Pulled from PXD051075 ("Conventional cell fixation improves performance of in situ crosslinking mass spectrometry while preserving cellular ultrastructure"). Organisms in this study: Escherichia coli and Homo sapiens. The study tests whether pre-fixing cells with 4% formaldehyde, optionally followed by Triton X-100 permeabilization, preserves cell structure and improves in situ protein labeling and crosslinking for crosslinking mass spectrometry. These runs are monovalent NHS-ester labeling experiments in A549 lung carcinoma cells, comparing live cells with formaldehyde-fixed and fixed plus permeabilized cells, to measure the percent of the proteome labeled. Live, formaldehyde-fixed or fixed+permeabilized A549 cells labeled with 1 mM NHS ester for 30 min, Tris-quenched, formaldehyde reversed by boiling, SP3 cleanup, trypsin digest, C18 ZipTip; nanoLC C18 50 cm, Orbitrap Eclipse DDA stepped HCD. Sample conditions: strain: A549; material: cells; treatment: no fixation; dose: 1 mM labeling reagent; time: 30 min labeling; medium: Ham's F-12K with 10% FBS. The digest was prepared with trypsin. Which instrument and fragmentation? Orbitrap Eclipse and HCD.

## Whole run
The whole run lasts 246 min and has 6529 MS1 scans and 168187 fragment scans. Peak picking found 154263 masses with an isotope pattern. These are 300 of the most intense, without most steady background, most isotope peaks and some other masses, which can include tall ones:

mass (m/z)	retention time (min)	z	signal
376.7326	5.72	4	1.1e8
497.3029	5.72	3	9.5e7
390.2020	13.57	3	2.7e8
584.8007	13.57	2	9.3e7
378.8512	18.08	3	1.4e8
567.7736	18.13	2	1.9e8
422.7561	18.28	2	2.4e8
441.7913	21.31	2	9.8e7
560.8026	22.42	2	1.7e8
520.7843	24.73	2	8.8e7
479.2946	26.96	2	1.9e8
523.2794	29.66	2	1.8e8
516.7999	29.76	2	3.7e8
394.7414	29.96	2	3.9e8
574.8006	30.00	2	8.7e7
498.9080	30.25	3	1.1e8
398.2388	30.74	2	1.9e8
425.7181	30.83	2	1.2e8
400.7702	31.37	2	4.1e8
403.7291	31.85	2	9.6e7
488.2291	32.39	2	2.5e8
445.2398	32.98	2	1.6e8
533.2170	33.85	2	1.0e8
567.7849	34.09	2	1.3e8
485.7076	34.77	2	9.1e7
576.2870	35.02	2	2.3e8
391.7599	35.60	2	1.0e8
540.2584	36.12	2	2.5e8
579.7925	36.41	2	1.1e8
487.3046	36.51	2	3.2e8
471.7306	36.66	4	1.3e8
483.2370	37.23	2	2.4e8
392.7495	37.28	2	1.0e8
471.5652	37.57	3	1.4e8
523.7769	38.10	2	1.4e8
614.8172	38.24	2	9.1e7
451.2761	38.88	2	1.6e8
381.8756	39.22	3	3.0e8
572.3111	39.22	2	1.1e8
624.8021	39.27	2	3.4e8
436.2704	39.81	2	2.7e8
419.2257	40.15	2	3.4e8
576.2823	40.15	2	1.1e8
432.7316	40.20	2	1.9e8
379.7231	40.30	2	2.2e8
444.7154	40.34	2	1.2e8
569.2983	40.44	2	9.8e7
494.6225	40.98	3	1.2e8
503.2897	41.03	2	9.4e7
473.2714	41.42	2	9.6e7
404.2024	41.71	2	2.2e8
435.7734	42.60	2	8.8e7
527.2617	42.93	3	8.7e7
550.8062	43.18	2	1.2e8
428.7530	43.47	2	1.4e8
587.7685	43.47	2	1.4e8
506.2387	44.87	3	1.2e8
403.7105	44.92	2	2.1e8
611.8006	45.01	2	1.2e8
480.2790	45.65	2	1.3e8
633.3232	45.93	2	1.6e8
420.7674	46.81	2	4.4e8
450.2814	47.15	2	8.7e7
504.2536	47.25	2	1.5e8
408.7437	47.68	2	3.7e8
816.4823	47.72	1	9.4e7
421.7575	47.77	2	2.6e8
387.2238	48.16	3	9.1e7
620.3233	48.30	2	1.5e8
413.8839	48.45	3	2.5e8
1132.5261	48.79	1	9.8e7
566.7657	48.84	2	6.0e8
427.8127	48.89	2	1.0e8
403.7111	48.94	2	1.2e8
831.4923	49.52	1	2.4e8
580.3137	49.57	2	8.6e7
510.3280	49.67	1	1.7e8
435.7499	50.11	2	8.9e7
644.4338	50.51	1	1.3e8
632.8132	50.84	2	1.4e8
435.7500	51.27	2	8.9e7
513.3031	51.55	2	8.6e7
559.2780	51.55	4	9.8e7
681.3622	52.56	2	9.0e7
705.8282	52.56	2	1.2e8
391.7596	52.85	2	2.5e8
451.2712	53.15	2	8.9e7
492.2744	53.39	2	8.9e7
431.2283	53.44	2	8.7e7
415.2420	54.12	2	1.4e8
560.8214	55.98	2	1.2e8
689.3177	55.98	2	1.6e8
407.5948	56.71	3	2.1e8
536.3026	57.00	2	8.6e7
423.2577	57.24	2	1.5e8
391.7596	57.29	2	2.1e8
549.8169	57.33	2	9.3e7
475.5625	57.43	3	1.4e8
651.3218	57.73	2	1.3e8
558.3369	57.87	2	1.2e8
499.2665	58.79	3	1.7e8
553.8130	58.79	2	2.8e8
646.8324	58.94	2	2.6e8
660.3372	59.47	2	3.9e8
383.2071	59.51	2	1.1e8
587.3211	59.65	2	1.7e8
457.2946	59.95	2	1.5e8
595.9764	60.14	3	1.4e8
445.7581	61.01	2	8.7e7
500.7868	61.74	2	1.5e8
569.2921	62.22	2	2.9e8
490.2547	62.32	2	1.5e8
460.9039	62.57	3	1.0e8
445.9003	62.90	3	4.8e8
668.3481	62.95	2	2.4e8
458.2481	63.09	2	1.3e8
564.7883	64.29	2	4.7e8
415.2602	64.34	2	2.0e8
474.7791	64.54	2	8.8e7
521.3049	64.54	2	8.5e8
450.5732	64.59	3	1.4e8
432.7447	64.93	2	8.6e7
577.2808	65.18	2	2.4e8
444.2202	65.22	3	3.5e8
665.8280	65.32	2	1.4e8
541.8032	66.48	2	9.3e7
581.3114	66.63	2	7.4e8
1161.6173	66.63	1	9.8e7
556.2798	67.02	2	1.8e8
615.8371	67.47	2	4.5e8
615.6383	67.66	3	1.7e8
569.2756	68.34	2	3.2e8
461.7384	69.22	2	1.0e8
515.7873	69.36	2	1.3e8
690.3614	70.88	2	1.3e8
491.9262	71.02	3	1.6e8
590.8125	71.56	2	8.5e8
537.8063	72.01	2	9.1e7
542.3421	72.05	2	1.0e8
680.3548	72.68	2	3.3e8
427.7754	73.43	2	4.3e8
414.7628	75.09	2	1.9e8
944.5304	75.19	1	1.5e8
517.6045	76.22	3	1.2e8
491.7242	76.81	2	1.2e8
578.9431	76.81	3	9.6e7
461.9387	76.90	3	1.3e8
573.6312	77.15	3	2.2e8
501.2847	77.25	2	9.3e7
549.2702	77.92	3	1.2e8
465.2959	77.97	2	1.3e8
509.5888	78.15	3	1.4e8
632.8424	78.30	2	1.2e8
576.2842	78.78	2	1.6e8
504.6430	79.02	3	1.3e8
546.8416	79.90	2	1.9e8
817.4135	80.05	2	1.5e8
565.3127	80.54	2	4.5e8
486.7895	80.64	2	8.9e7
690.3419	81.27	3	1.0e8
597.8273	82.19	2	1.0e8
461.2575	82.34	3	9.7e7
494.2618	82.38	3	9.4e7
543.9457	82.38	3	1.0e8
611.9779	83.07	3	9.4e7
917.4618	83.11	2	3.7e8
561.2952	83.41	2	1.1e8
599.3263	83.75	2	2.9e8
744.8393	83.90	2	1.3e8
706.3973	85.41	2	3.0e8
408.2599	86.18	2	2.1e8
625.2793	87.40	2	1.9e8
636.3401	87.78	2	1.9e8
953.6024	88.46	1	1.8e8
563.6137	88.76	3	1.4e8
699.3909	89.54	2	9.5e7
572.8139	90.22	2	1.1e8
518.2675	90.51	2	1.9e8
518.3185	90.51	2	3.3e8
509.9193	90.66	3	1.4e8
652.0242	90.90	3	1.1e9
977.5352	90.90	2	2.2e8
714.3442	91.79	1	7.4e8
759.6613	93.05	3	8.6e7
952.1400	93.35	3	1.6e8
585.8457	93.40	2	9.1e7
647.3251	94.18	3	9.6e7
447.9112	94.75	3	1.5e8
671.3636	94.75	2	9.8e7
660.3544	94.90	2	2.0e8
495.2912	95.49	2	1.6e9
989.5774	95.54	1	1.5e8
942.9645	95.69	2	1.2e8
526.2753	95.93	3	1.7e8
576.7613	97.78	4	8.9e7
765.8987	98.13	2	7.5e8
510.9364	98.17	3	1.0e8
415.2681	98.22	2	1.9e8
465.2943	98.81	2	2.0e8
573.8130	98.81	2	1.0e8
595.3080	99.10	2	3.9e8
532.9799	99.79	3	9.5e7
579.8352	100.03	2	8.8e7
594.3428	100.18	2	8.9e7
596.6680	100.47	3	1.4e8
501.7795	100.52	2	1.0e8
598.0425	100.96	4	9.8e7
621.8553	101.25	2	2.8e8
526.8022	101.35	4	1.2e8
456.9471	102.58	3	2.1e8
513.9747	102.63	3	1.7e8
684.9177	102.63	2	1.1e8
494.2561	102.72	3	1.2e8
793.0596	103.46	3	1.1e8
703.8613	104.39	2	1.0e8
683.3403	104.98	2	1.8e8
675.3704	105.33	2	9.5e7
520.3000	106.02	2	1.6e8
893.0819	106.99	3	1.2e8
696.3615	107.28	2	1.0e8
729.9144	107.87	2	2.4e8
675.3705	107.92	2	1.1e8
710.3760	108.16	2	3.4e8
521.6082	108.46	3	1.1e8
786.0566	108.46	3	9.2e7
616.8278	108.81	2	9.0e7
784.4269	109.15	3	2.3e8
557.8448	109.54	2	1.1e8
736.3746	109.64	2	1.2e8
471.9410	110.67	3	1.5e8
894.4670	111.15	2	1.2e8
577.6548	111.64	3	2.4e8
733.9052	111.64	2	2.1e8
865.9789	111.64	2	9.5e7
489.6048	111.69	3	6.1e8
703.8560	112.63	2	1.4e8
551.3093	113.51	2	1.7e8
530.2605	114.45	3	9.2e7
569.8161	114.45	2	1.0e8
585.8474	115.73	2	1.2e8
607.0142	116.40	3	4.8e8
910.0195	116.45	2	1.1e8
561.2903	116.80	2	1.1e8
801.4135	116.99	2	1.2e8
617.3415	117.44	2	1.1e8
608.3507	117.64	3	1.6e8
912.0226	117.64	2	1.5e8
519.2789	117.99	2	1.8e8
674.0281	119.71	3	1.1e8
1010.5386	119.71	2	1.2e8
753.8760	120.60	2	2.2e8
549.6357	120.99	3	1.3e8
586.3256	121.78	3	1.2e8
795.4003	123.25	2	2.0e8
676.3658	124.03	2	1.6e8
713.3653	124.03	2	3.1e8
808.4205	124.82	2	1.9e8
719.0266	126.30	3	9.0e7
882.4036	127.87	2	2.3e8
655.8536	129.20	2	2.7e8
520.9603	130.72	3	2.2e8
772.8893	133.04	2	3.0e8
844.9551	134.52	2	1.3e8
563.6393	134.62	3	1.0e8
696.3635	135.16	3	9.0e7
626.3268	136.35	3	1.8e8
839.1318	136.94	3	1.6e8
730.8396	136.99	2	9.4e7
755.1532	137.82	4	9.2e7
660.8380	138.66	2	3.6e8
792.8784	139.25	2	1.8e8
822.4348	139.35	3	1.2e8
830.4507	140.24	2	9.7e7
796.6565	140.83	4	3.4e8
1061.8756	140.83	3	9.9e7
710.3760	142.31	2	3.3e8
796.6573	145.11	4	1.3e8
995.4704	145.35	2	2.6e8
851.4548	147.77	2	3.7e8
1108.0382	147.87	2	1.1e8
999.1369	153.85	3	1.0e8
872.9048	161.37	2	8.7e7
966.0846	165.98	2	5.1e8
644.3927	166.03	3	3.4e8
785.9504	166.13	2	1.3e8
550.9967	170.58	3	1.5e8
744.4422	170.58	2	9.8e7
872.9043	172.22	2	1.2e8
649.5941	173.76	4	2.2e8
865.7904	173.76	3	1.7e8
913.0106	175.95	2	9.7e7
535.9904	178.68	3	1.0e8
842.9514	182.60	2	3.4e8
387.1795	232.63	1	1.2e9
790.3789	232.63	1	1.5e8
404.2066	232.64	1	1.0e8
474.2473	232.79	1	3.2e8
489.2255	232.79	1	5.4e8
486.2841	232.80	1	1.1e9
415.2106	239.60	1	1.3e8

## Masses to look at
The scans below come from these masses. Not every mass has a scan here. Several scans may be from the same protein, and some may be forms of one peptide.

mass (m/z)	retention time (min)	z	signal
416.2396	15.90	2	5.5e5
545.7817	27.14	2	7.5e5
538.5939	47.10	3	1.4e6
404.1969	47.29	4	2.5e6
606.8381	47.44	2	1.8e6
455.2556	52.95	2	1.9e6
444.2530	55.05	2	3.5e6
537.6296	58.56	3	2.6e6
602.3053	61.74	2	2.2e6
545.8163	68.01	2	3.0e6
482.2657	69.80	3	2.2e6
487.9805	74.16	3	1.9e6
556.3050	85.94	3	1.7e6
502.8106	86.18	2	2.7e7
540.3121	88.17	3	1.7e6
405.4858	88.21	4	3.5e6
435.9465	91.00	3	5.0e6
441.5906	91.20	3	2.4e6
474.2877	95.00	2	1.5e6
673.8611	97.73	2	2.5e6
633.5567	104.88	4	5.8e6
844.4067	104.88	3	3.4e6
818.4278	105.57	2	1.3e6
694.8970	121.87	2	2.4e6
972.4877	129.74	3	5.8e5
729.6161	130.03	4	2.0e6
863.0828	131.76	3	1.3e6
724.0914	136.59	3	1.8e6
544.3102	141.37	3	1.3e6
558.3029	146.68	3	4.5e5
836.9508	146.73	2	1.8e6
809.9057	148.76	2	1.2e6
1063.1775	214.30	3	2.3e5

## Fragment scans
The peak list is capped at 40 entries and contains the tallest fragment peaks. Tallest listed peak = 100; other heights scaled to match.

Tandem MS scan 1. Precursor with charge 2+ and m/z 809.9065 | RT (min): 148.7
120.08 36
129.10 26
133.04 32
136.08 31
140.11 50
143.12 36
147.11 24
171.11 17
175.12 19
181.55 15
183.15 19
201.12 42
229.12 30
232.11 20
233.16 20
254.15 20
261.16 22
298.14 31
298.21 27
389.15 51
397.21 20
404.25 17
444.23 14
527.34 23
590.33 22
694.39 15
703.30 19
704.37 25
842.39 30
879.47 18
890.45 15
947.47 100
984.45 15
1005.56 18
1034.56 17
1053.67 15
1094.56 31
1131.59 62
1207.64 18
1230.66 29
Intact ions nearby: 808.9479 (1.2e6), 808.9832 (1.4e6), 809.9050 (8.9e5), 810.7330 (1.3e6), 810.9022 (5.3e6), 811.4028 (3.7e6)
Best match: DLC[+57.0215]VK[+56.0262]GWNWGTVK
Conf.: 90%
Other contenders: none close
Protein: FACT complex subunit SSRP1 (SSRP1, Q08945)
Annotation:
ion	m/z
y8+	947.47
y9+	1131.59
b3+	389.15
a2+	201.12
C(cam) immonium	133.04
b2+	229.12
y10+	1230.66
y1-H2O+	129.10
y6+	704.37
y1+	147.11
y5+	590.33
y4+	404.25
y7+	890.45
int. C[+57.0215]VK[+56.0262]	444.23

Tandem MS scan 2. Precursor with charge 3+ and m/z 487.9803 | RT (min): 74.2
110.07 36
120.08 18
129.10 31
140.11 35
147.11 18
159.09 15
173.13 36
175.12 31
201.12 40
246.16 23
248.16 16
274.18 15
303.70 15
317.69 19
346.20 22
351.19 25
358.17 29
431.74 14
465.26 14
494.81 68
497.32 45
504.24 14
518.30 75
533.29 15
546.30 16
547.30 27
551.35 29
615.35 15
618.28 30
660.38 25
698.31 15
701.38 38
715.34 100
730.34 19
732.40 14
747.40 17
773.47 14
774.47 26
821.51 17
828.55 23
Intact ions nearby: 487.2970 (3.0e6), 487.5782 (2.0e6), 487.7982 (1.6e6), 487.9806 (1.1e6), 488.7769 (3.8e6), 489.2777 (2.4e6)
Best match: RVALGHGLK[+56.0262]LLTK
Conf.: 85%
Other contenders: none close
Protein: FACT complex subunit SSRP1 (SSRP1, Q08945)
Annotation:
ion	m/z
b9++	494.81
b5+	497.32
H immonium	110.07
y1-H2O+	129.10
b10++	551.35
y7+	828.55
b7++	346.20
b6++	317.69
b2-NH3++	120.08
y1+	147.11
y2+	248.16

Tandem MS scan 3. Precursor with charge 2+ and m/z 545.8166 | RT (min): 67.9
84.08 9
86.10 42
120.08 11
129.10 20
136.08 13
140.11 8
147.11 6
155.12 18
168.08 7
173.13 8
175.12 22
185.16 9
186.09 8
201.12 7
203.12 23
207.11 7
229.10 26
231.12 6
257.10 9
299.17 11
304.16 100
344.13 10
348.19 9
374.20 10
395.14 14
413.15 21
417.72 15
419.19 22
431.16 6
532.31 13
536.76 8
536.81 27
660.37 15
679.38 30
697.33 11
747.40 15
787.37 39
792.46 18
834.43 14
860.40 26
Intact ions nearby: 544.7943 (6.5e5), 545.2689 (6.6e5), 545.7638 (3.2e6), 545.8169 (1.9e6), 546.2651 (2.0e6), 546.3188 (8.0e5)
Best match: QGIIFK[+56.0262]NSK
Conf.: 90%
Other contenders: none close
Protein: FACT complex subunit SSRP1 (SSRP1, Q08945)
Annotation:
ion	m/z
L/I immonium	86.10
y5+	679.38
prec-H2O++	536.81
y1-H2O+	129.10
y6+	792.46
y4+	532.31
b3+	299.17
F immonium	120.08
K-NH3 immonium	84.08
y3+	348.19
b2+	186.09
b2-H2O+	168.08
y1+	147.11

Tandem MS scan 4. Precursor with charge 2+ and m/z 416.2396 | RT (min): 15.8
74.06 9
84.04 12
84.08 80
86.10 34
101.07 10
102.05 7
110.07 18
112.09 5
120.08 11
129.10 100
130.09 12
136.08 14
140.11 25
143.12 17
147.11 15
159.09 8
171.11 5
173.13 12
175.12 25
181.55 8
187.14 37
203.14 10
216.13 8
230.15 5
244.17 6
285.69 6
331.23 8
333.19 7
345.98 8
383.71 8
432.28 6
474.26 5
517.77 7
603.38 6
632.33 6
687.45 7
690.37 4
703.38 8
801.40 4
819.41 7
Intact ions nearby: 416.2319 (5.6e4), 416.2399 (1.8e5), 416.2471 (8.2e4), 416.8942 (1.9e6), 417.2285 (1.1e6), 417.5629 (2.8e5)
Best match: KAGEIWK
Conf.: 95%
Other contenders: none close
Protein: FACT complex subunit SSRP1 (SSRP1, Q08945)
Annotation:
ion	m/z
y1-H2O+	129.10
K-NH3 immonium	84.08
L/I immonium	86.10
y1+	147.11
y1-NH3+	130.09
E-H2O immonium	84.04
y6+	703.38
W immonium	159.09
y2+	333.19
E immonium	102.05
y5+	632.33

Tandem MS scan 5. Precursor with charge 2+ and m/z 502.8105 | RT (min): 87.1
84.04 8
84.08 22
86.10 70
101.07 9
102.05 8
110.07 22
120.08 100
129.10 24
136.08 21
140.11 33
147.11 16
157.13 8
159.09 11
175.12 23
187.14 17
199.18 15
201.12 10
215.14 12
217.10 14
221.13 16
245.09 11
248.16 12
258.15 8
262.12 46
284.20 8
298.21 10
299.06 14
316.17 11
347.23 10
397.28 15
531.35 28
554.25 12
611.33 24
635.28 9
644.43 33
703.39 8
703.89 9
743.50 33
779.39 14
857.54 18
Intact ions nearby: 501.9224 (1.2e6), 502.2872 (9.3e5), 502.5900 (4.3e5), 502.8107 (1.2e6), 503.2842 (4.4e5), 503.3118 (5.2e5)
Best match: FNVLK[+56.0262]VTK
Conf.: 90%
Other contenders: none close
Protein: Small ribosomal subunit protein uS17 (RPS11, P62280)
Annotation:
ion	m/z
F immonium	120.08
L/I immonium	86.10
b2+	262.12
y5+	644.43
y6+	743.50
y4+	531.35
y1-H2O+	129.10
K-NH3 immonium	84.08
y7+	857.54
y1+	147.11
int. VLK[+56.0262]	397.28
y2+	248.16
b2-NH3+	245.09
int. LK[+56.0262]	298.21
int. VT	201.12
y3+	347.23
int. K[+56.0262]V	284.20

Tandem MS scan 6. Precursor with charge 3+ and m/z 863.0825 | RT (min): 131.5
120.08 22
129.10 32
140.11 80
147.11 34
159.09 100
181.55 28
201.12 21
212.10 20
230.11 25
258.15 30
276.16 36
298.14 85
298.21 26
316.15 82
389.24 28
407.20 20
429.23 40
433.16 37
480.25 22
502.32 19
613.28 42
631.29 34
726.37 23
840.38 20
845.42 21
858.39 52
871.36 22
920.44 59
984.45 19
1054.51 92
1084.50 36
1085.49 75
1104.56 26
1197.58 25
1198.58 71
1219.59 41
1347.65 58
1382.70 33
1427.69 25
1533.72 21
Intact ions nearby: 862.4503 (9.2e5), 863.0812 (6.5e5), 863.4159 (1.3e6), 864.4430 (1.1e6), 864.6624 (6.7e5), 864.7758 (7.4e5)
Best match: FVIHC[+57.0215]NSPVWGADK[+56.0262]C[+57.0215]EELLEK
Conf.: 90%
Other contenders: none close
Protein: Core histone macro-H2A.1 (MACROH2A1, O75367)
Annotation:
ion	m/z
W immonium	159.09
b9+	1054.51
y7+	920.44
y11+	1347.65
b7+	858.39
y9+	1219.59
y2+	276.16
y1+	147.11
y1-H2O+	129.10
y2-H2O+	258.15
y3+	389.24
y8+	1104.56
F immonium	120.08
y12+	1533.72
b7-H2O+	840.38
y4+	502.32

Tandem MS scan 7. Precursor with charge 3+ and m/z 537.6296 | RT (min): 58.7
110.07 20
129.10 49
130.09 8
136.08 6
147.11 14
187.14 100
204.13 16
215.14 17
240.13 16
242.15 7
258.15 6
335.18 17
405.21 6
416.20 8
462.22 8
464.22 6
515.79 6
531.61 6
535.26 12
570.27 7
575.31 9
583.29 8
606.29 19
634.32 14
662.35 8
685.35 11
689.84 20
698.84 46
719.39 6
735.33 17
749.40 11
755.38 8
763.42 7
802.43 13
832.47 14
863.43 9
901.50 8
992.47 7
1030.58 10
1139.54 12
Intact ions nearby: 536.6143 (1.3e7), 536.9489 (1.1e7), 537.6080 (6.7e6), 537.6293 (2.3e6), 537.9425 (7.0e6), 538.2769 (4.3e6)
Best match: IKSDHPGISITDLSK
Conf.: 90%
Other contenders: none close
Protein: FACT complex subunit SSRP1 (SSRP1, Q08945)
Annotation:
ion	m/z
y1-H2O+	129.10
H immonium	110.07
y1+	147.11
y13++	685.35
y14++	749.40
y10+	1030.58
y1-NH3+	130.09
y7+	763.42
y10++	515.79
Looks chimeric with: TIEKFEKEAAEMGK (3+), giving y2+ 204.13, b2+ 215.14, y3+ 335.18, y4+ 464.22, y5+ 535.26, y6+ 606.29, y7+ 735.33, y8+ 863.43, y9+ 992.47, y10+ 1139.54

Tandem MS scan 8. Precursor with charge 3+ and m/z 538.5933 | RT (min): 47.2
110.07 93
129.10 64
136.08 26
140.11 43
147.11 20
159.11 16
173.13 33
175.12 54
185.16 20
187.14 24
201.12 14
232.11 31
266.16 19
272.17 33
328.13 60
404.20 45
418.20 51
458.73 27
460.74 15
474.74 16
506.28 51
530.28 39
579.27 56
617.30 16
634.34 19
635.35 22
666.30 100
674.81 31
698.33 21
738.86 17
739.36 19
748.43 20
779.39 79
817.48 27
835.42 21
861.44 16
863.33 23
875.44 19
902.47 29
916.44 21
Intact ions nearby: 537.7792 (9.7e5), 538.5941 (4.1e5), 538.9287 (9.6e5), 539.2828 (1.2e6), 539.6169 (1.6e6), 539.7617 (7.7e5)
Best match: HKN[+0.9840]MSVHLSPC[+57.0215]FR
Conf.: 98%
Other contenders: none close
Protein: Small ribosomal subunit protein uS17 (RPS11, P62280)
Annotation:
ion	m/z
y5+	666.30
H immonium	110.07
y6+	779.39
y4+	579.27
y1+	175.12
b7++	418.20
int. LS-CO	173.13
y11++	674.81
y7++	458.73
b6+	698.33
y7+	916.44
b2+	266.16
y12++ isotope	739.36
y12++	738.86
b8++	474.74
y10++	617.30
int. LS	201.12

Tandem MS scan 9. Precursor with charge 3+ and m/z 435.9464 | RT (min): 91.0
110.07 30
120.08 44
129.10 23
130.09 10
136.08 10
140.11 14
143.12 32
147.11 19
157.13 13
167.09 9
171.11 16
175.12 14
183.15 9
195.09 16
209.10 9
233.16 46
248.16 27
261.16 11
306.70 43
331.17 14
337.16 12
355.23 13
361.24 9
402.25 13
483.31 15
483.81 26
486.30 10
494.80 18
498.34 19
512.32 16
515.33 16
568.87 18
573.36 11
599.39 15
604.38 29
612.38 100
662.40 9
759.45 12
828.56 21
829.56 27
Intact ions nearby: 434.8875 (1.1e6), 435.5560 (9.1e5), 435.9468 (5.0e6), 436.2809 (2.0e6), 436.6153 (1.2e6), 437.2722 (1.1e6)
Against scan 2, the neutral mass is about 156.10 Da lighter. The peaks in common include scan 2's y1+, y2+ and y7+.
Best match: VALGHGLK[+56.0262]LLTK
Conf.: 85%
Other contenders: none close
Protein: FACT complex subunit SSRP1 (SSRP1, Q08945)
Annotation:
ion	m/z
a2+	143.12
H immonium	110.07
y2+	248.16
y1-H2O+	129.10
y7+	828.56
y1+	147.11
b2+	171.11
y8++	483.31
int. GLK[+56.0262]	355.23
y1-NH3+	130.09
y3+	361.24

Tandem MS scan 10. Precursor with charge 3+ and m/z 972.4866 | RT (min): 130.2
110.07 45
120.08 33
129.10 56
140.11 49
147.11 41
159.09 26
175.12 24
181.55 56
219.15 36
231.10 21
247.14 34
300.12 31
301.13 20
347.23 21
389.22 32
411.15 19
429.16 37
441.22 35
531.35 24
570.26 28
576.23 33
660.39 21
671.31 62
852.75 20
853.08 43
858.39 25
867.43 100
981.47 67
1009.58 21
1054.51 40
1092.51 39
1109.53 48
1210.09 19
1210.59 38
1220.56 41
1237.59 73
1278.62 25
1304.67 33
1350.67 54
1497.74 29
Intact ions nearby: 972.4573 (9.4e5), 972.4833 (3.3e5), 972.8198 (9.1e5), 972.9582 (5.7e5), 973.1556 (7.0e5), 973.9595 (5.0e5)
Best match: FVIHC[+57.0215]NSPVWGADKC[+57.0215]EELLEK[+56.0262]TVK
Conf.: 40%
Other contenders: none close
Protein: Core histone macro-H2A.1 (MACROH2A1, O75367), if the peptide is right
Annotation:
ion	m/z
y1-H2O+	129.10
H immonium	110.07
y21+++ isotope	853.08
y1+	147.11
b9+	1054.51
y20++ isotope	1210.59
a2+	219.15
b2+	247.14
F immonium	120.08
y10+	1304.67
W immonium	159.09
b7+	858.39
y21++	1278.62
y4+	531.35
y3+	347.23
y5+	660.39
y21+++	852.75
y20++	1210.09

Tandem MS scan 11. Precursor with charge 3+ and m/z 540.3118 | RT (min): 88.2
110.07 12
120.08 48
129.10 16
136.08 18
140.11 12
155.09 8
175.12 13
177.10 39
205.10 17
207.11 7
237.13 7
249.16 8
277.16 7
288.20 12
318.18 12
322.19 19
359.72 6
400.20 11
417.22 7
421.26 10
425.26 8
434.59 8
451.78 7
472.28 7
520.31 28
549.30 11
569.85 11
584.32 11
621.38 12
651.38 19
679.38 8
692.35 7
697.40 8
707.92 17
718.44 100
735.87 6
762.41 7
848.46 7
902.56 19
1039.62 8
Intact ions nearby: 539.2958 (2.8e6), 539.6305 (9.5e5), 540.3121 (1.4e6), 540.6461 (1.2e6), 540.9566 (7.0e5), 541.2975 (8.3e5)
Best match: GFIYVHK[+56.0262]PPVHIR
Conf.: 90%
Other contenders: none close
Protein: FACT complex subunit SSRP1 (SSRP1, Q08945)
Annotation:
ion	m/z
y6+	718.44
F immonium	120.08
a2+	177.10
y8++	520.31
y7+	902.56
int. HK[+56.0262]	322.19
y10++	651.38
Y immonium	136.08
y11++	707.92
b2+	205.10
y1+	175.12
y5+	621.38
y2+	288.20
H immonium	110.07
b3+	318.18
int. YVHK[+56.0262]	584.32
int. YVH	400.20
y9++	569.85
int. VHK[+56.0262]	421.26
y10+++	434.59
int. IY-CO	249.16
y3+	425.26
y8+	1039.62
y7++	451.78
int. VH	237.13
y11+++	472.28
int. IY	277.16
y6++	359.72

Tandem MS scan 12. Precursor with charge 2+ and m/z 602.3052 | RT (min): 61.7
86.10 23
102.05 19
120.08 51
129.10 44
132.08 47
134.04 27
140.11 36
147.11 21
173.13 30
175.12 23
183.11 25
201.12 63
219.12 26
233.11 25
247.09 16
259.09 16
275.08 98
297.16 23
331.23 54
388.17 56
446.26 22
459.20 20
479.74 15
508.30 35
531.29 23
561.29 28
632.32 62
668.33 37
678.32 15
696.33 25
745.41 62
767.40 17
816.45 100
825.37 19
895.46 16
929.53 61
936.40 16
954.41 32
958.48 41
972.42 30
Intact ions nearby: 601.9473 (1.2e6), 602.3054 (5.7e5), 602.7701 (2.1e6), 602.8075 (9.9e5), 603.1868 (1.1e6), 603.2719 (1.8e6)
Best match: NC[+57.0215]LALADDK[+56.0262]K
Conf.: 90%
Other contenders: none close
Protein: Core histone macro-H2A.1 (MACROH2A1, O75367)
Annotation:
ion	m/z
y7+	816.45
b2+	275.08
y5+	632.32
y6+	745.41
y8+	929.53
b3+	388.17
y2+	331.23
y1-H2O+	129.10
y4+	561.29
L/I immonium	86.10
y3+	446.26
y1+	147.11
b4+	459.20
a2+	247.09

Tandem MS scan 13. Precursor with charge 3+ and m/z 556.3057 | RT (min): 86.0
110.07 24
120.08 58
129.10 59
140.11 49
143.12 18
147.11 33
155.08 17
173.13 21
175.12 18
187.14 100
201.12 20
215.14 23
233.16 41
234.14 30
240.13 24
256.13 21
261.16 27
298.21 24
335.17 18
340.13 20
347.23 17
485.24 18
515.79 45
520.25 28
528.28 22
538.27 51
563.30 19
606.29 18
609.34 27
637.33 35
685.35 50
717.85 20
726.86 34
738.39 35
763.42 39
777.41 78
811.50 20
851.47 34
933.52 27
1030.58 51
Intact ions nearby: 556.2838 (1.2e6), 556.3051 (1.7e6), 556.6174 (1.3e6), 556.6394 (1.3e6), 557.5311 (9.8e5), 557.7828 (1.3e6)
Compared with scan 7, the neutral mass is about 56.03 Da heavier. Shared peaks include that scan's y1+, y7+, y10+, y10++ and y13++. Moved by the same mass, divided by the ion's charge: scan 7's y14++ to 777.41.
Best match: IK[+56.0262]SDHPGISITDLSK
Conf.: 90%
Other contenders: none close
Protein: FACT complex subunit SSRP1 (SSRP1, Q08945)
Annotation:
ion	m/z
y14++	777.41
y1-H2O+	129.10
y10+	1030.58
y13++	685.35
y10++	515.79
y7+	763.42
b5+	637.33
y1+	147.11
y2+	234.14
a5+	609.34
y9+	933.52
H immonium	110.07
b2+	298.21
int. SDH	340.13
y5+	563.30
y3+	347.23

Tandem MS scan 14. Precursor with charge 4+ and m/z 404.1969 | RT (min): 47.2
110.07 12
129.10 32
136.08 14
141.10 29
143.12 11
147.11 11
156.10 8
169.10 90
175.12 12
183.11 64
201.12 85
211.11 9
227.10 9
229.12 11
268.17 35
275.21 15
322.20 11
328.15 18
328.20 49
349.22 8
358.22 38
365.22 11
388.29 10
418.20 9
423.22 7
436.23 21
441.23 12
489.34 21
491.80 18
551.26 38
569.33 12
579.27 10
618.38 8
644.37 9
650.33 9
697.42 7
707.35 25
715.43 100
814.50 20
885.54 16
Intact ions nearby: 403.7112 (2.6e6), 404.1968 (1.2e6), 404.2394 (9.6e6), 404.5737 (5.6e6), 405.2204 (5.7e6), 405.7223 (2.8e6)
Best match: no confident match

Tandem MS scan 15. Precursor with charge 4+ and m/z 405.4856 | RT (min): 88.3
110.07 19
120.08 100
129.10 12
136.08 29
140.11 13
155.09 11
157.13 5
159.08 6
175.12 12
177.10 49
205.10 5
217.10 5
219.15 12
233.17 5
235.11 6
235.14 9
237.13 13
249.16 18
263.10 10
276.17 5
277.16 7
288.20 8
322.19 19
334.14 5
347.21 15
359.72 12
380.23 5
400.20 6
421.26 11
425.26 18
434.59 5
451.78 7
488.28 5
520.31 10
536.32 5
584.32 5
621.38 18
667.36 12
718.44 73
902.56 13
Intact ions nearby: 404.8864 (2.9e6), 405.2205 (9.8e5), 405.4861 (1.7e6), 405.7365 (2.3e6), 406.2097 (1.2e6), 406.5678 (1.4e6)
Same neutral mass as scan 11, at another charge and at about the same time. The peaks in common include scan 11's y3+, y5+, y6+, y6++, y7+, y7++, y8++ and y10+++.
Best match: GFIYVHK[+56.0262]PPVHIR
Conf.: 90%
Other contenders: none close
Protein: FACT complex subunit SSRP1 (SSRP1, Q08945)
Annotation:
ion	m/z
F immonium	120.08
y6+	718.44
a2+	177.10
Y immonium	136.08
int. HK[+56.0262]	322.19
H immonium	110.07
int. IY-CO	249.16
y3+	425.26
y5+	621.38
y8+++	347.21
int. VH	237.13
y7+	902.56
y1+	175.12
y6++	359.72
int. VHK[+56.0262]	421.26
y8++	520.31
y2+	288.20
y7++	451.78
int. IY	277.16
int. YVH	400.20
y10+++	434.59
y9+++	380.23
b2+	205.10
int. YVHK[+56.0262]	584.32

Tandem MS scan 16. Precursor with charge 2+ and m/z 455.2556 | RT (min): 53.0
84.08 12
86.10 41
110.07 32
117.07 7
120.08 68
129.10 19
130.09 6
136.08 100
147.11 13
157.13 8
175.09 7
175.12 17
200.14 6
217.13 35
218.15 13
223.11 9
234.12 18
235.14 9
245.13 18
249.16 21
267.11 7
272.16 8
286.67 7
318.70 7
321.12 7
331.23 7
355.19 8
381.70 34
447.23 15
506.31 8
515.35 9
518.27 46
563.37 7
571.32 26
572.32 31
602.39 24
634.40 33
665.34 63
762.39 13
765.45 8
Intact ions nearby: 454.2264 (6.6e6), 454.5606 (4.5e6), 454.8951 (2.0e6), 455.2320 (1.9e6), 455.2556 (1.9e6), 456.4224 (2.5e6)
Best match: GSYSALLAK
Conf.: 99%
Other contenders: none close
Protein: ATP-binding cassette sub-family C member 2 (ABCC2, Q92887)
Annotation:
ion	m/z
Y immonium	136.08
L/I immonium	86.10
y6+	602.39
y1-H2O+	129.10
y2+	218.15
y1+	147.11
K-NH3 immonium	84.08
y5+	515.35
y7+	765.45
int. SAL	272.16
y3+	331.23
a2+	117.07
y2-H2O+	200.14
y1-NH3+	130.09

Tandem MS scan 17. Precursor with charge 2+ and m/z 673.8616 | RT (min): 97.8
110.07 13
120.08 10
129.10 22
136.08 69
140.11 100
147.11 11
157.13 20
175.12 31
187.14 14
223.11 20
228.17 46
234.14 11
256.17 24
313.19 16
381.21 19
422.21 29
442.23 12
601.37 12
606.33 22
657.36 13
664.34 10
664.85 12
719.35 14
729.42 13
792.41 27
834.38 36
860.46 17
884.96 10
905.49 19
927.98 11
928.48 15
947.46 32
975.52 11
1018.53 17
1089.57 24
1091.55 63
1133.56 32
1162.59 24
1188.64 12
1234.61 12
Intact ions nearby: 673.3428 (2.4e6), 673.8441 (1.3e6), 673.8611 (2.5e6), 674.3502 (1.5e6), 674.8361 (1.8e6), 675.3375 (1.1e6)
Best match: K[+56.0262]AGEIWK[+56.0262]GMSK
Conf.: 90%
Other contenders: none close
Protein: FACT complex subunit SSRP1 (SSRP1, Q08945)
Annotation:
ion	m/z
y9+	1091.55
a2+	228.17
y4+	422.21
y6+	792.41
b2+	256.17
y10+	1162.59
y5+	606.33
y1-H2O+	129.10
a1+	157.13
y7+	905.49
b3+	313.19
prec-H2O++	664.85
b4+	442.23
y2+	234.14
y1+	147.11

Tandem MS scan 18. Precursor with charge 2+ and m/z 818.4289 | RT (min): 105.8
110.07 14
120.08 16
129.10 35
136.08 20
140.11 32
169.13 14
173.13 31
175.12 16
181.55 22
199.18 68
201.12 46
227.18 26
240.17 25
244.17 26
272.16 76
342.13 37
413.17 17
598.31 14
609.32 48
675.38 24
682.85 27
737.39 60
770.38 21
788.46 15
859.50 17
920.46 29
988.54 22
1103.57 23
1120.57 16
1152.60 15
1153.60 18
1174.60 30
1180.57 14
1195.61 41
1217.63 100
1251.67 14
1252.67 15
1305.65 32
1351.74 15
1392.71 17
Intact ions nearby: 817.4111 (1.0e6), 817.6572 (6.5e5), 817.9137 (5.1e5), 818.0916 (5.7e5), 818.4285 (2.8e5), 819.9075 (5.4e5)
Best match: SIAFPSIGSGRN[+0.9840]GFPK
Conf.: 80%
Other contenders: none close
Protein: Core histone macro-H2A.1 (MACROH2A1, O75367), if the peptide is right
Annotation:
ion	m/z
y12+	1217.63
b3+	272.16
y12++	609.32
b2+	201.12
y1-H2O+	129.10
a2+	173.13
y9+	920.46
y13++	682.85
y2+	244.17
F immonium	120.08
y11+	1120.57

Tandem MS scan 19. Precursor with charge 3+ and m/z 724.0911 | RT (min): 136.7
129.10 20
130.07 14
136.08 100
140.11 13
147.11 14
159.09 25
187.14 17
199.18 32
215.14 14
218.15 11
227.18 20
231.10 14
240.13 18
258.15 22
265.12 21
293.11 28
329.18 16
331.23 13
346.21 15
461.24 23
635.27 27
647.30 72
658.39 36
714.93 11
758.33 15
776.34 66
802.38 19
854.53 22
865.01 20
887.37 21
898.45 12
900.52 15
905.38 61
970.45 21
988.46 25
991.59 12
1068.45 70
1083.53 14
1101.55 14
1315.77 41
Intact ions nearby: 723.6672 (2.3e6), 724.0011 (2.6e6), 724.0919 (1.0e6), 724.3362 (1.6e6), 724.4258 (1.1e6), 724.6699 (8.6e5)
Best match: GVTIASGGVLPNIHPELLAK[+56.0262]K
Conf.: 40%
Other contenders: none close
Protein: Core histone macro-H2A.1 (MACROH2A1, O75367), if the peptide is right
Annotation:
ion	m/z
y11+	1315.77
y11++	658.39
b3+	258.15
y7+	854.53
a2+	129.10
y16++	865.01
b3-H2O+	240.13
int. IASG	329.18
y17++	900.52
y1+	147.11
y2+	331.23
y8+	991.59
y12++	714.93

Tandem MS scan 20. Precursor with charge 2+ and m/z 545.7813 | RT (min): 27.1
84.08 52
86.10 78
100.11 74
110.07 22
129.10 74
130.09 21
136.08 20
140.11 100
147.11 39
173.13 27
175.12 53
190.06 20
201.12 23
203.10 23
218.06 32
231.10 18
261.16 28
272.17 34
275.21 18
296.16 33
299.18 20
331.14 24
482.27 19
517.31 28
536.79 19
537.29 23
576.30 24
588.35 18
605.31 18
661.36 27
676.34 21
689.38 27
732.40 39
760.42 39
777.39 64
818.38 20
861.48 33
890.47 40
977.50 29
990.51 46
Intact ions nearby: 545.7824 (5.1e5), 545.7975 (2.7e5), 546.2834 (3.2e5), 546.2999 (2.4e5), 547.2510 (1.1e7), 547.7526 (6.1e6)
Best match: NCLALADDKK
Conf.: 99%
Other contenders: none close
Protein: Core histone macro-H2A.1 (MACROH2A1, O75367)
Annotation:
ion	m/z
L/I immonium	86.10
y1-H2O+	129.10
K-NH3 immonium	84.08
y1+	147.11
y7+	760.42
b2+	218.06
y6+	689.38
b3+	331.14
y5+	576.30
y1-NH3+	130.09
a2+	190.06
y2+	275.21

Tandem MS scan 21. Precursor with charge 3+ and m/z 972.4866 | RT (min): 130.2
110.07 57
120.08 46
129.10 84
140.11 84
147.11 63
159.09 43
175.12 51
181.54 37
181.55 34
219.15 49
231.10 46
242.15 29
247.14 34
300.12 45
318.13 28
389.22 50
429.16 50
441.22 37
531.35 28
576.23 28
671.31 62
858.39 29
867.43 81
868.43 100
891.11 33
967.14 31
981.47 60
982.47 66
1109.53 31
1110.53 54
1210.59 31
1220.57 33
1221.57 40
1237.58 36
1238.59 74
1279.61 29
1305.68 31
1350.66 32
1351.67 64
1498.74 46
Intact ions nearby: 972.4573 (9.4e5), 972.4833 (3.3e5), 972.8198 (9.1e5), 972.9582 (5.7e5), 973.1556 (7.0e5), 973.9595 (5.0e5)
Best match: FVIHC[+57.0215]NSPVWGADKC[+57.0215]EELLEK[+56.0262]TVK
Conf.: 30%
Other contenders: none close
Protein: Core histone macro-H2A.1 (MACROH2A1, O75367), if the peptide is right
Annotation:
ion	m/z
y1-H2O+	129.10
y1+	147.11
H immonium	110.07
a2+	219.15
F immonium	120.08
W immonium	159.09
b2+	247.14
b12-H2O+	1350.66
b11-H2O+	1279.61
b7+	858.39
y4+	531.35

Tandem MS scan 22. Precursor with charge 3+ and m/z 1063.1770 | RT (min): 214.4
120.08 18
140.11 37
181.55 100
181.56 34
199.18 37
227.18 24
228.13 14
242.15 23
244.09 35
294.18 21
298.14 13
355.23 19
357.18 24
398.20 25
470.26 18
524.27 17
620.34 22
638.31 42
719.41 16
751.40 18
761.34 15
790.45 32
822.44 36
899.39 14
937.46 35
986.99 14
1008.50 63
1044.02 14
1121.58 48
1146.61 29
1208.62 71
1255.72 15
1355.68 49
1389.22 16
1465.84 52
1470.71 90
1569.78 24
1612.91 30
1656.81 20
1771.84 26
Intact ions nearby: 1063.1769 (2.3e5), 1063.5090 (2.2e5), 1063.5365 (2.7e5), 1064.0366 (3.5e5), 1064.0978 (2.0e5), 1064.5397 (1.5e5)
Best match: GQDMETEAHQNK[+56.0262]LEEMINELAVAMTAVK with an M+1 precursor
Conf.: 40%
Other contenders: none close
Protein: Transmembrane emp24 domain-containing protein 2 (TMED2, Q15363), if the peptide is right
Annotation:
ion	m/z
y8+	790.45
y11+	1146.61
y6+	620.34
y14-H2O++	751.40
y7+	719.41
b13-NH3++	761.34

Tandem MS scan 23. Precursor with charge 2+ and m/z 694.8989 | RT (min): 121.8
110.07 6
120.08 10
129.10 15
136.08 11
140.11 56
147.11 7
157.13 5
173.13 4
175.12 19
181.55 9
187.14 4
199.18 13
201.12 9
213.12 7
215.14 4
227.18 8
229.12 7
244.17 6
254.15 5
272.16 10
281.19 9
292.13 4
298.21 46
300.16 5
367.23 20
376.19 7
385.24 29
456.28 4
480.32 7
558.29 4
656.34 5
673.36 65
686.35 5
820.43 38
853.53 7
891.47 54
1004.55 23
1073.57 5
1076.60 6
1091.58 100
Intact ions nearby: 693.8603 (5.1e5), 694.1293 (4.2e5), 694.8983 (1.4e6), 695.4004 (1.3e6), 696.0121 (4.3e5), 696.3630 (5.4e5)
Best match: LK[+56.0262]SIAFPSIGSGR
Conf.: 90%
Other contenders: none close
Protein: Core histone macro-H2A.1 (MACROH2A1, O75367)
Annotation:
ion	m/z
y11+	1091.58
y7+	673.36
y9+	891.47
b2+	298.21
y8+	820.43
b3+	385.24
y10+	1004.55
b3-H2O+	367.23
y1+	175.12
F immonium	120.08
int. K[+56.0262]S	272.16
int. SI	201.12
b2-NH3+	281.19
y4+	376.19
b4-H2O+	480.32
int. K[+56.0262]S-CO	244.17
y7-NH3+	656.34
int. K[+56.0262]S-H2O	254.15
y11-H2O+	1073.57
int. K[+56.0262]SIA	456.28
int. SI-CO	173.13

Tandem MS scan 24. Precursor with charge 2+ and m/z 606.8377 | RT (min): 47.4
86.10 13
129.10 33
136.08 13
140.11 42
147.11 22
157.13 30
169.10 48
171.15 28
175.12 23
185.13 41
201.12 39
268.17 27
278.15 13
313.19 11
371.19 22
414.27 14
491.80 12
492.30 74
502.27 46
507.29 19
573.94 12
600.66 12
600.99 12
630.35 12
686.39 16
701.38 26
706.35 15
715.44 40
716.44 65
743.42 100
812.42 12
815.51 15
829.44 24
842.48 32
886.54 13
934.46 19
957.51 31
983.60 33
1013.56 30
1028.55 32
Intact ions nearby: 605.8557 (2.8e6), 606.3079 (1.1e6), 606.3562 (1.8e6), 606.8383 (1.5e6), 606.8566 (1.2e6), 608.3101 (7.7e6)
Best match: LAADVGK[+56.0262]GAAQR
Conf.: 90%
Other contenders: none close
Protein: ADP/ATP translocase 1 (SLC25A4, P12235)
Annotation:
ion	m/z
y7+	743.42
y5+	502.27
b2+	185.13
y10+	1028.55
y8+	842.48
y9+	957.51
a2+	157.13
y1+	175.12
b4+	371.19
y6+	686.39
L/I immonium	86.10
int. K[+56.0262]GA	313.19

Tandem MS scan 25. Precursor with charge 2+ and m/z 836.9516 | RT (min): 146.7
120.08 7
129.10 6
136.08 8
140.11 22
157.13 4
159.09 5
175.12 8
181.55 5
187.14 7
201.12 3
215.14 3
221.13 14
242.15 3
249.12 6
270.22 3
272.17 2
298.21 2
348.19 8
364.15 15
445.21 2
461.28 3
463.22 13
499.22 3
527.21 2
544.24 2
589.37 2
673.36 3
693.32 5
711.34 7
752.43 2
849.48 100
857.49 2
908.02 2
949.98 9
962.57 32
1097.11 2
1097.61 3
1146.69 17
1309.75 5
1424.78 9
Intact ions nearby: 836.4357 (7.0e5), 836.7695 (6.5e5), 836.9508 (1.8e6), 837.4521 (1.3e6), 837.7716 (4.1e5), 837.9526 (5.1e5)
Best match: TFDYK[+56.0262]IPYTTVLR
Conf.: 90%
Other contenders: none close
Protein: FACT complex subunit SSRP1 (SSRP1, Q08945)
Annotation:
ion	m/z
y7+	849.48
y8+	962.57
y9+	1146.69
b3+	364.15
a2+	221.13
int. DYK[+56.0262]	463.22
y11+	1424.78
y1+	175.12
int. YK[+56.0262]	348.19
Y immonium	136.08
b5+	711.34
F immonium	120.08
b2+	249.12
y10+	1309.75
b5-H2O+	693.32
int. YK[+56.0262]I	461.28
int. K[+56.0262]I-CO	270.22
a4+	499.22
int. TV	201.12
y6+	752.43
y5+	589.37
int. K[+56.0262]I	298.21
b4+	527.21

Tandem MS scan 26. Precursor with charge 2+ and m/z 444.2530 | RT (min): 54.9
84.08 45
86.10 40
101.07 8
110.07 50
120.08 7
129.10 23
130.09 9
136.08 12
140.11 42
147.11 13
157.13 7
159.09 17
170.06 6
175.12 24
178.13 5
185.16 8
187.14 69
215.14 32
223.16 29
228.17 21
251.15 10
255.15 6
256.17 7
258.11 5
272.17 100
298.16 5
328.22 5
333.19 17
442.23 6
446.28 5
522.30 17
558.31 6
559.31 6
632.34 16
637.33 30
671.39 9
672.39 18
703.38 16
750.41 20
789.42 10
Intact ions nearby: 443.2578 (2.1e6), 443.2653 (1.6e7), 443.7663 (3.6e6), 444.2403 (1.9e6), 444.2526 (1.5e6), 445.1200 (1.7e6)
Against scan 4, the neutral mass is about 56.03 Da heavier. Recurring here: that scan's y1+, y2+, y5+ and y6+.
Best match: K[+56.0262]AGEIWK
Conf.: 75%
Other contenders: none close
Protein: FACT complex subunit SSRP1 (SSRP1, Q08945), if the peptide is right
Annotation:
ion	m/z
K-NH3 immonium	84.08
L/I immonium	86.10
y1-H2O+	129.10
a2+	228.17
y2+	333.19
W immonium	159.09
y5+	632.34
y6+	703.38
y1+	147.11
y1-NH3+	130.09
a1+	157.13
b2+	256.17
b4+	442.23
int. AGE	258.11
y3+	446.28

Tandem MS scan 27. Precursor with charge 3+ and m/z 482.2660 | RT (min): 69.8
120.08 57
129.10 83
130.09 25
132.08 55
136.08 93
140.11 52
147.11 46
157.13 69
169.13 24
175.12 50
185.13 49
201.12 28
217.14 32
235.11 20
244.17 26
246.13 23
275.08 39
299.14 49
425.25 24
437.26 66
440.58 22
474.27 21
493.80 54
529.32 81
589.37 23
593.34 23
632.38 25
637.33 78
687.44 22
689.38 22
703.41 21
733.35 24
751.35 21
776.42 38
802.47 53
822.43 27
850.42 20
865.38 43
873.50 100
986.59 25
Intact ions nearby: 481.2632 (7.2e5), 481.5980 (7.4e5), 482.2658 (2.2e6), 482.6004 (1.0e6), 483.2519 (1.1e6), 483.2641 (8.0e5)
Against scan 12, this peptide measures about 241.18 Da heavier. Recurring here: scan 12's b2+ and y1+. Moved by the same mass: that scan's y3+ to 687.44 (y5+ here), y4+ to 802.47 (y6+ here), y5+ to 873.50 (y7+ here), y6+ to 986.59 (y8+ here).
Best match: NC[+57.0215]LALADDKK[+56.0262]LK
Conf.: 50%
Other contenders: NC[+57.0215]LALADDK[+56.0262]KLK, 35%
Localization is not certain.
Protein: Core histone macro-H2A.1 (MACROH2A1, O75367)
Annotation under the best match:
ion	m/z
y7+	873.50
y1-H2O+	129.10
y9++	529.32
y7++	437.26
y8++	493.80
y6+	802.47
y1+	147.11
b2+	275.08
y8+	986.59
y1-NH3+	130.09
y5+	687.44

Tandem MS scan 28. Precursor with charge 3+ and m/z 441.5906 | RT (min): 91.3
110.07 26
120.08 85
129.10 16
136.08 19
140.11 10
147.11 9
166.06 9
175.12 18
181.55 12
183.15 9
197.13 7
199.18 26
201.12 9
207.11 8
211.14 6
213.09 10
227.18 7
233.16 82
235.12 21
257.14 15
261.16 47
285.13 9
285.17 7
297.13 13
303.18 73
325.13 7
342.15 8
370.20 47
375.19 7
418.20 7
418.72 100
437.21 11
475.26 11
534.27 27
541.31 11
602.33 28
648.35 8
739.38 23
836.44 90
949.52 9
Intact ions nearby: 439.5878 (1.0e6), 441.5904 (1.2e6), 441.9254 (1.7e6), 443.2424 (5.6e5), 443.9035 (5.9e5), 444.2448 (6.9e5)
Best match: LFLLPHK[+56.0262]DQR
Conf.: 90%
Other contenders: none close
Protein: FACT complex subunit SSRP1 (SSRP1, Q08945)
Annotation:
ion	m/z
y6++	418.72
y6+	836.44
F immonium	120.08
a2+	233.16
y2+	303.18
b2+	261.16
y5++	370.20
y4+	602.33
int. PHK[+56.0262]D	534.27
H immonium	110.07
int. LL-CO	199.18
y5+	739.38
int. PH	235.12
y1+	175.12
y7++	475.26
int. HK[+56.0262]D	437.21
int. LP-CO	183.15
y7+	949.52
int. LL	227.18
y3+	418.20
y2-H2O+	285.17
int. LP	211.14

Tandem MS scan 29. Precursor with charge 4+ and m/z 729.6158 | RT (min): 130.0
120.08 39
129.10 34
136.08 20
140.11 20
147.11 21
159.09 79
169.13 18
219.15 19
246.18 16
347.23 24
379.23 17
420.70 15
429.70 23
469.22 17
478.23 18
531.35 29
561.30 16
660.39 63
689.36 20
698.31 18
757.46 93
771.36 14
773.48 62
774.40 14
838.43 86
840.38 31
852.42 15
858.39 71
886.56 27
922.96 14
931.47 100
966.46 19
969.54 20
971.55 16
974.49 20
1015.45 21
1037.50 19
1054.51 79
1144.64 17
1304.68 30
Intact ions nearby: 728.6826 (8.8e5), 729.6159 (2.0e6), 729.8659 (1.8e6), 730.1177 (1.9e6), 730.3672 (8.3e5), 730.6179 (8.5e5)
Against scan 6, the neutral mass is about 328.21 Da heavier. Recurring here: that scan's b7+, b9+ and y1+.
Best match: FVIHC[+57.0215]NSPVWGADKC[+57.0215]EELLEK[+56.0262]TVK
Conf.: 90%
Other contenders: none close
Protein: Core histone macro-H2A.1 (MACROH2A1, O75367)
Annotation:
ion	m/z
y15++	931.47
y14++	838.43
b9+	1054.51
W immonium	159.09
b7+	858.39
y5+	660.39
y6+	773.48
F immonium	120.08
y1-H2O+	129.10
b7-H2O+	840.38
y10+	1304.68
y4+	531.35
y7+	886.56
y3+	347.23
b7++	429.70
b17++	1015.45
y1+	147.11
a2+	219.15
b8++	478.23
b8-H2O++	469.22
y9+	1144.64
y2+	246.18
b7-H2O++	420.70
y15-NH3++	922.96
b6+	771.36
y12++	774.40

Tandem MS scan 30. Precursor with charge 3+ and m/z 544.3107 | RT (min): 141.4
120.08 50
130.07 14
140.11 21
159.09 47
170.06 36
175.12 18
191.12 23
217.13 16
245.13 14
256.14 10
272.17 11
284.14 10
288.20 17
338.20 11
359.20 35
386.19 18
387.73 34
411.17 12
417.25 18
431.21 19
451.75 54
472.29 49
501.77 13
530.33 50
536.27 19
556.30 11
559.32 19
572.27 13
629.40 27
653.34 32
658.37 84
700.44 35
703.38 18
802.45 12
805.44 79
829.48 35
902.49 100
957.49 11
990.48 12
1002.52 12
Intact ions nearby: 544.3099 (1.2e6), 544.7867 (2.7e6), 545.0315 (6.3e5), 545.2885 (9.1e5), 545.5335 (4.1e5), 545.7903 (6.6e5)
Best match: K[+56.0262]GGKEFVEAVLELR
Conf.: 60%
Other contenders: KGGK[+56.0262]EFVEAVLELR, 25%
Localization is not certain.
Protein: Core histone macro-H2A.1 (MACROH2A1, O75367)
Annotation under the best match:
ion	m/z
y11-NH3++	658.37
F immonium	120.08
y4+	530.33
y7+	829.48
y6+	700.44
y5+	629.40
y3+	417.25
b6+	703.38
y1+	175.12
y2+	288.20
b9++	501.77
b7+	802.45
b9+	1002.52

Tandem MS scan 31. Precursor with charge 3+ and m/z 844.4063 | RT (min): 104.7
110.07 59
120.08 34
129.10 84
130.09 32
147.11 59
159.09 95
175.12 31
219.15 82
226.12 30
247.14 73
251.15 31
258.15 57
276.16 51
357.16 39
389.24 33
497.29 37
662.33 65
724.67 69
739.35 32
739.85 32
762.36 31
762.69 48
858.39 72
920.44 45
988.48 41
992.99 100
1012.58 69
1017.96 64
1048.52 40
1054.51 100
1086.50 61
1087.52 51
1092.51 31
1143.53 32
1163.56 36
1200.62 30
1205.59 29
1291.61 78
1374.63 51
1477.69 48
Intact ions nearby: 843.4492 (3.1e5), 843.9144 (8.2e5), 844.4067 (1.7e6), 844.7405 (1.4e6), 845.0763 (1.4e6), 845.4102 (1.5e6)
Against scan 6, the neutral mass is about 56.03 Da lighter. Recurring here: that scan's b7+, b9+, y1+, y2+, y3+ and y7+. Moved by the same mass: scan 6's y8+ to 1048.52, y9+ to 1163.56, y11+ to 1291.61, y12+ to 1477.69.
Best match: FVIHC[+57.0215]NSPVWGADKC[+57.0215]EELLEK
Conf.: 99%
Other contenders: none close
Protein: Core histone macro-H2A.1 (MACROH2A1, O75367)
Annotation:
ion	m/z
b9+	1054.51
W immonium	159.09
y1-H2O+	129.10
a2+	219.15
y11+	1291.61
b2+	247.14
b7+	858.39
y18+++	724.67
y17++	1017.96
y18++	1086.50
H immonium	110.07
y1+	147.11
y2-H2O+	258.15
y2+	276.16
y12+	1477.69
y19+++ isotope	762.69
y7+	920.44
y8+	1048.52
b4+	497.29
y9+	1163.56
F immonium	120.08
y3+	389.24
y1-NH3+	130.09
y12++	739.35
y12++ isotope	739.85
int. IH	251.15
y19+++	762.36

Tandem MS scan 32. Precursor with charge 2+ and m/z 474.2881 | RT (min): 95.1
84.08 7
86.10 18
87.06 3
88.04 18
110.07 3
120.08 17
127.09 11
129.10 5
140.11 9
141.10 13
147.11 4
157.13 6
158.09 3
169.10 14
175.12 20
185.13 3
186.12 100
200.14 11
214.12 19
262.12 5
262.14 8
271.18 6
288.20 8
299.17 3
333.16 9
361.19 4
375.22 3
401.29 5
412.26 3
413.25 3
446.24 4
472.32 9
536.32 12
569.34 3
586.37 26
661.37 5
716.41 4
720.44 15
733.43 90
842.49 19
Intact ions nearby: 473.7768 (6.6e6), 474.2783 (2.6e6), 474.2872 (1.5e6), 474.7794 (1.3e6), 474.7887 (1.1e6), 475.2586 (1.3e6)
Best match: NLK[+56.0262]TFLR
Conf.: 85%
Other contenders: GLGATFILR, 10%
More than one peptide fits the precursor and some of the fragments.
Protein: ATP-binding cassette sub-family C member 2 (ABCC2, Q92887)
Annotation under the best match:
ion	m/z
y1+	175.12
L/I immonium	86.10
F immonium	120.08
y5+	720.44
y4+	536.32
a2+	200.14
y2+	288.20
y2-NH3+	271.18
a1+	87.06
b3+	412.26
y1-NH3+	158.09

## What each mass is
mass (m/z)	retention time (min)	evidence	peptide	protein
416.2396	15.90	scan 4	KAGEIWK	SSRP1
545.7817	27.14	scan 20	NCLALADDKK	MACROH2A1
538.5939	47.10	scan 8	HKN[+0.9840]MSVHLSPC[+57.0215]FR	RPS11
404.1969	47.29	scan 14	unknown	-
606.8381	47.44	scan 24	LAADVGK[+56.0262]GAAQR	SLC25A4
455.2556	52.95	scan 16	GSYSALLAK	ABCC2
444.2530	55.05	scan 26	K[+56.0262]AGEIWK (uncertain)	SSRP1, if the peptide is right
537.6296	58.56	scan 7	IKSDHPGISITDLSK	SSRP1
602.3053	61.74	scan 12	NC[+57.0215]LALADDK[+56.0262]K	MACROH2A1
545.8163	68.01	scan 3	QGIIFK[+56.0262]NSK	SSRP1
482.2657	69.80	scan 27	NC[+57.0215]LALADDKK[+56.0262]LK (site uncertain)	MACROH2A1
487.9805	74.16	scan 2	RVALGHGLK[+56.0262]LLTK	SSRP1
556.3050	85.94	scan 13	IK[+56.0262]SDHPGISITDLSK	SSRP1
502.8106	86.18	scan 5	FNVLK[+56.0262]VTK	RPS11
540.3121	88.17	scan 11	GFIYVHK[+56.0262]PPVHIR	SSRP1
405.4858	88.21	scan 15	GFIYVHK[+56.0262]PPVHIR	SSRP1
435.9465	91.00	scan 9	VALGHGLK[+56.0262]LLTK	SSRP1
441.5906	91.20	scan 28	LFLLPHK[+56.0262]DQR	SSRP1
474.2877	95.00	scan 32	NLK[+56.0262]TFLR	ABCC2
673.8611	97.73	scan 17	K[+56.0262]AGEIWK[+56.0262]GMSK	SSRP1
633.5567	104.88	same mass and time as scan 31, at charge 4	FVIHC[+57.0215]NSPVWGADKC[+57.0215]EELLEK	MACROH2A1
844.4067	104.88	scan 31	FVIHC[+57.0215]NSPVWGADKC[+57.0215]EELLEK	MACROH2A1
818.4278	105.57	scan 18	SIAFPSIGSGRN[+0.9840]GFPK (uncertain)	MACROH2A1, if the peptide is right
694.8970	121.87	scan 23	LK[+56.0262]SIAFPSIGSGR	MACROH2A1
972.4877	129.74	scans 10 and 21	FVIHC[+57.0215]NSPVWGADKC[+57.0215]EELLEK[+56.0262]TVK (only a guess)	MACROH2A1, if the peptide is right
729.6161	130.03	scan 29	FVIHC[+57.0215]NSPVWGADKC[+57.0215]EELLEK[+56.0262]TVK	MACROH2A1
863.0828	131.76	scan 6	FVIHC[+57.0215]NSPVWGADK[+56.0262]C[+57.0215]EELLEK	MACROH2A1
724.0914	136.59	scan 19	GVTIASGGVLPNIHPELLAK[+56.0262]K (only a guess)	MACROH2A1, if the peptide is right
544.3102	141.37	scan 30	K[+56.0262]GGKEFVEAVLELR (site uncertain)	MACROH2A1
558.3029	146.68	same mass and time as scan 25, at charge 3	TFDYK[+56.0262]IPYTTVLR	SSRP1
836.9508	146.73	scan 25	TFDYK[+56.0262]IPYTTVLR	SSRP1
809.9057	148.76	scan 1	DLC[+57.0215]VK[+56.0262]GWNWGTVK	SSRP1
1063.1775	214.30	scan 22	GQDMETEAHQNK[+56.0262]LEEMINELAVAMTAVK with an M+1 precursor (only a guess)	TMED2, if the peptide is right

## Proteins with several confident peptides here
- Scans 1, 2, 3, 4, 7, 9, 11, 13, 15, 17, 25 and 28: 10 peptides of FACT complex subunit SSRP1 (SSRP1, Q08945). These scans cover residues 28-36, 55-67, 101-113, 229-251, 358-370 and 565-590 of its 709 residues. Scan 26 may belong here too.
- Scans 5 and 8: 2 peptides of Small ribosomal subunit protein uS17 (RPS11, P62280). These scans cover residues 106-118 and 140-147 of its 158 residues.
- Scans 6, 12, 20, 23, 27, 29, 30 and 31: 6 peptides of Core histone macro-H2A.1 (MACROH2A1, O75367). These scans cover residues 233-246 and 269-315 of its 369 residues. Scans 10, 18, 19 and 21 may belong here too.
- Scans 16 and 32: 2 peptides of ATP-binding cassette sub-family C member 2 (ABCC2, Q92887). These scans cover residues 843-851 and 858-864 of its 1545 residues.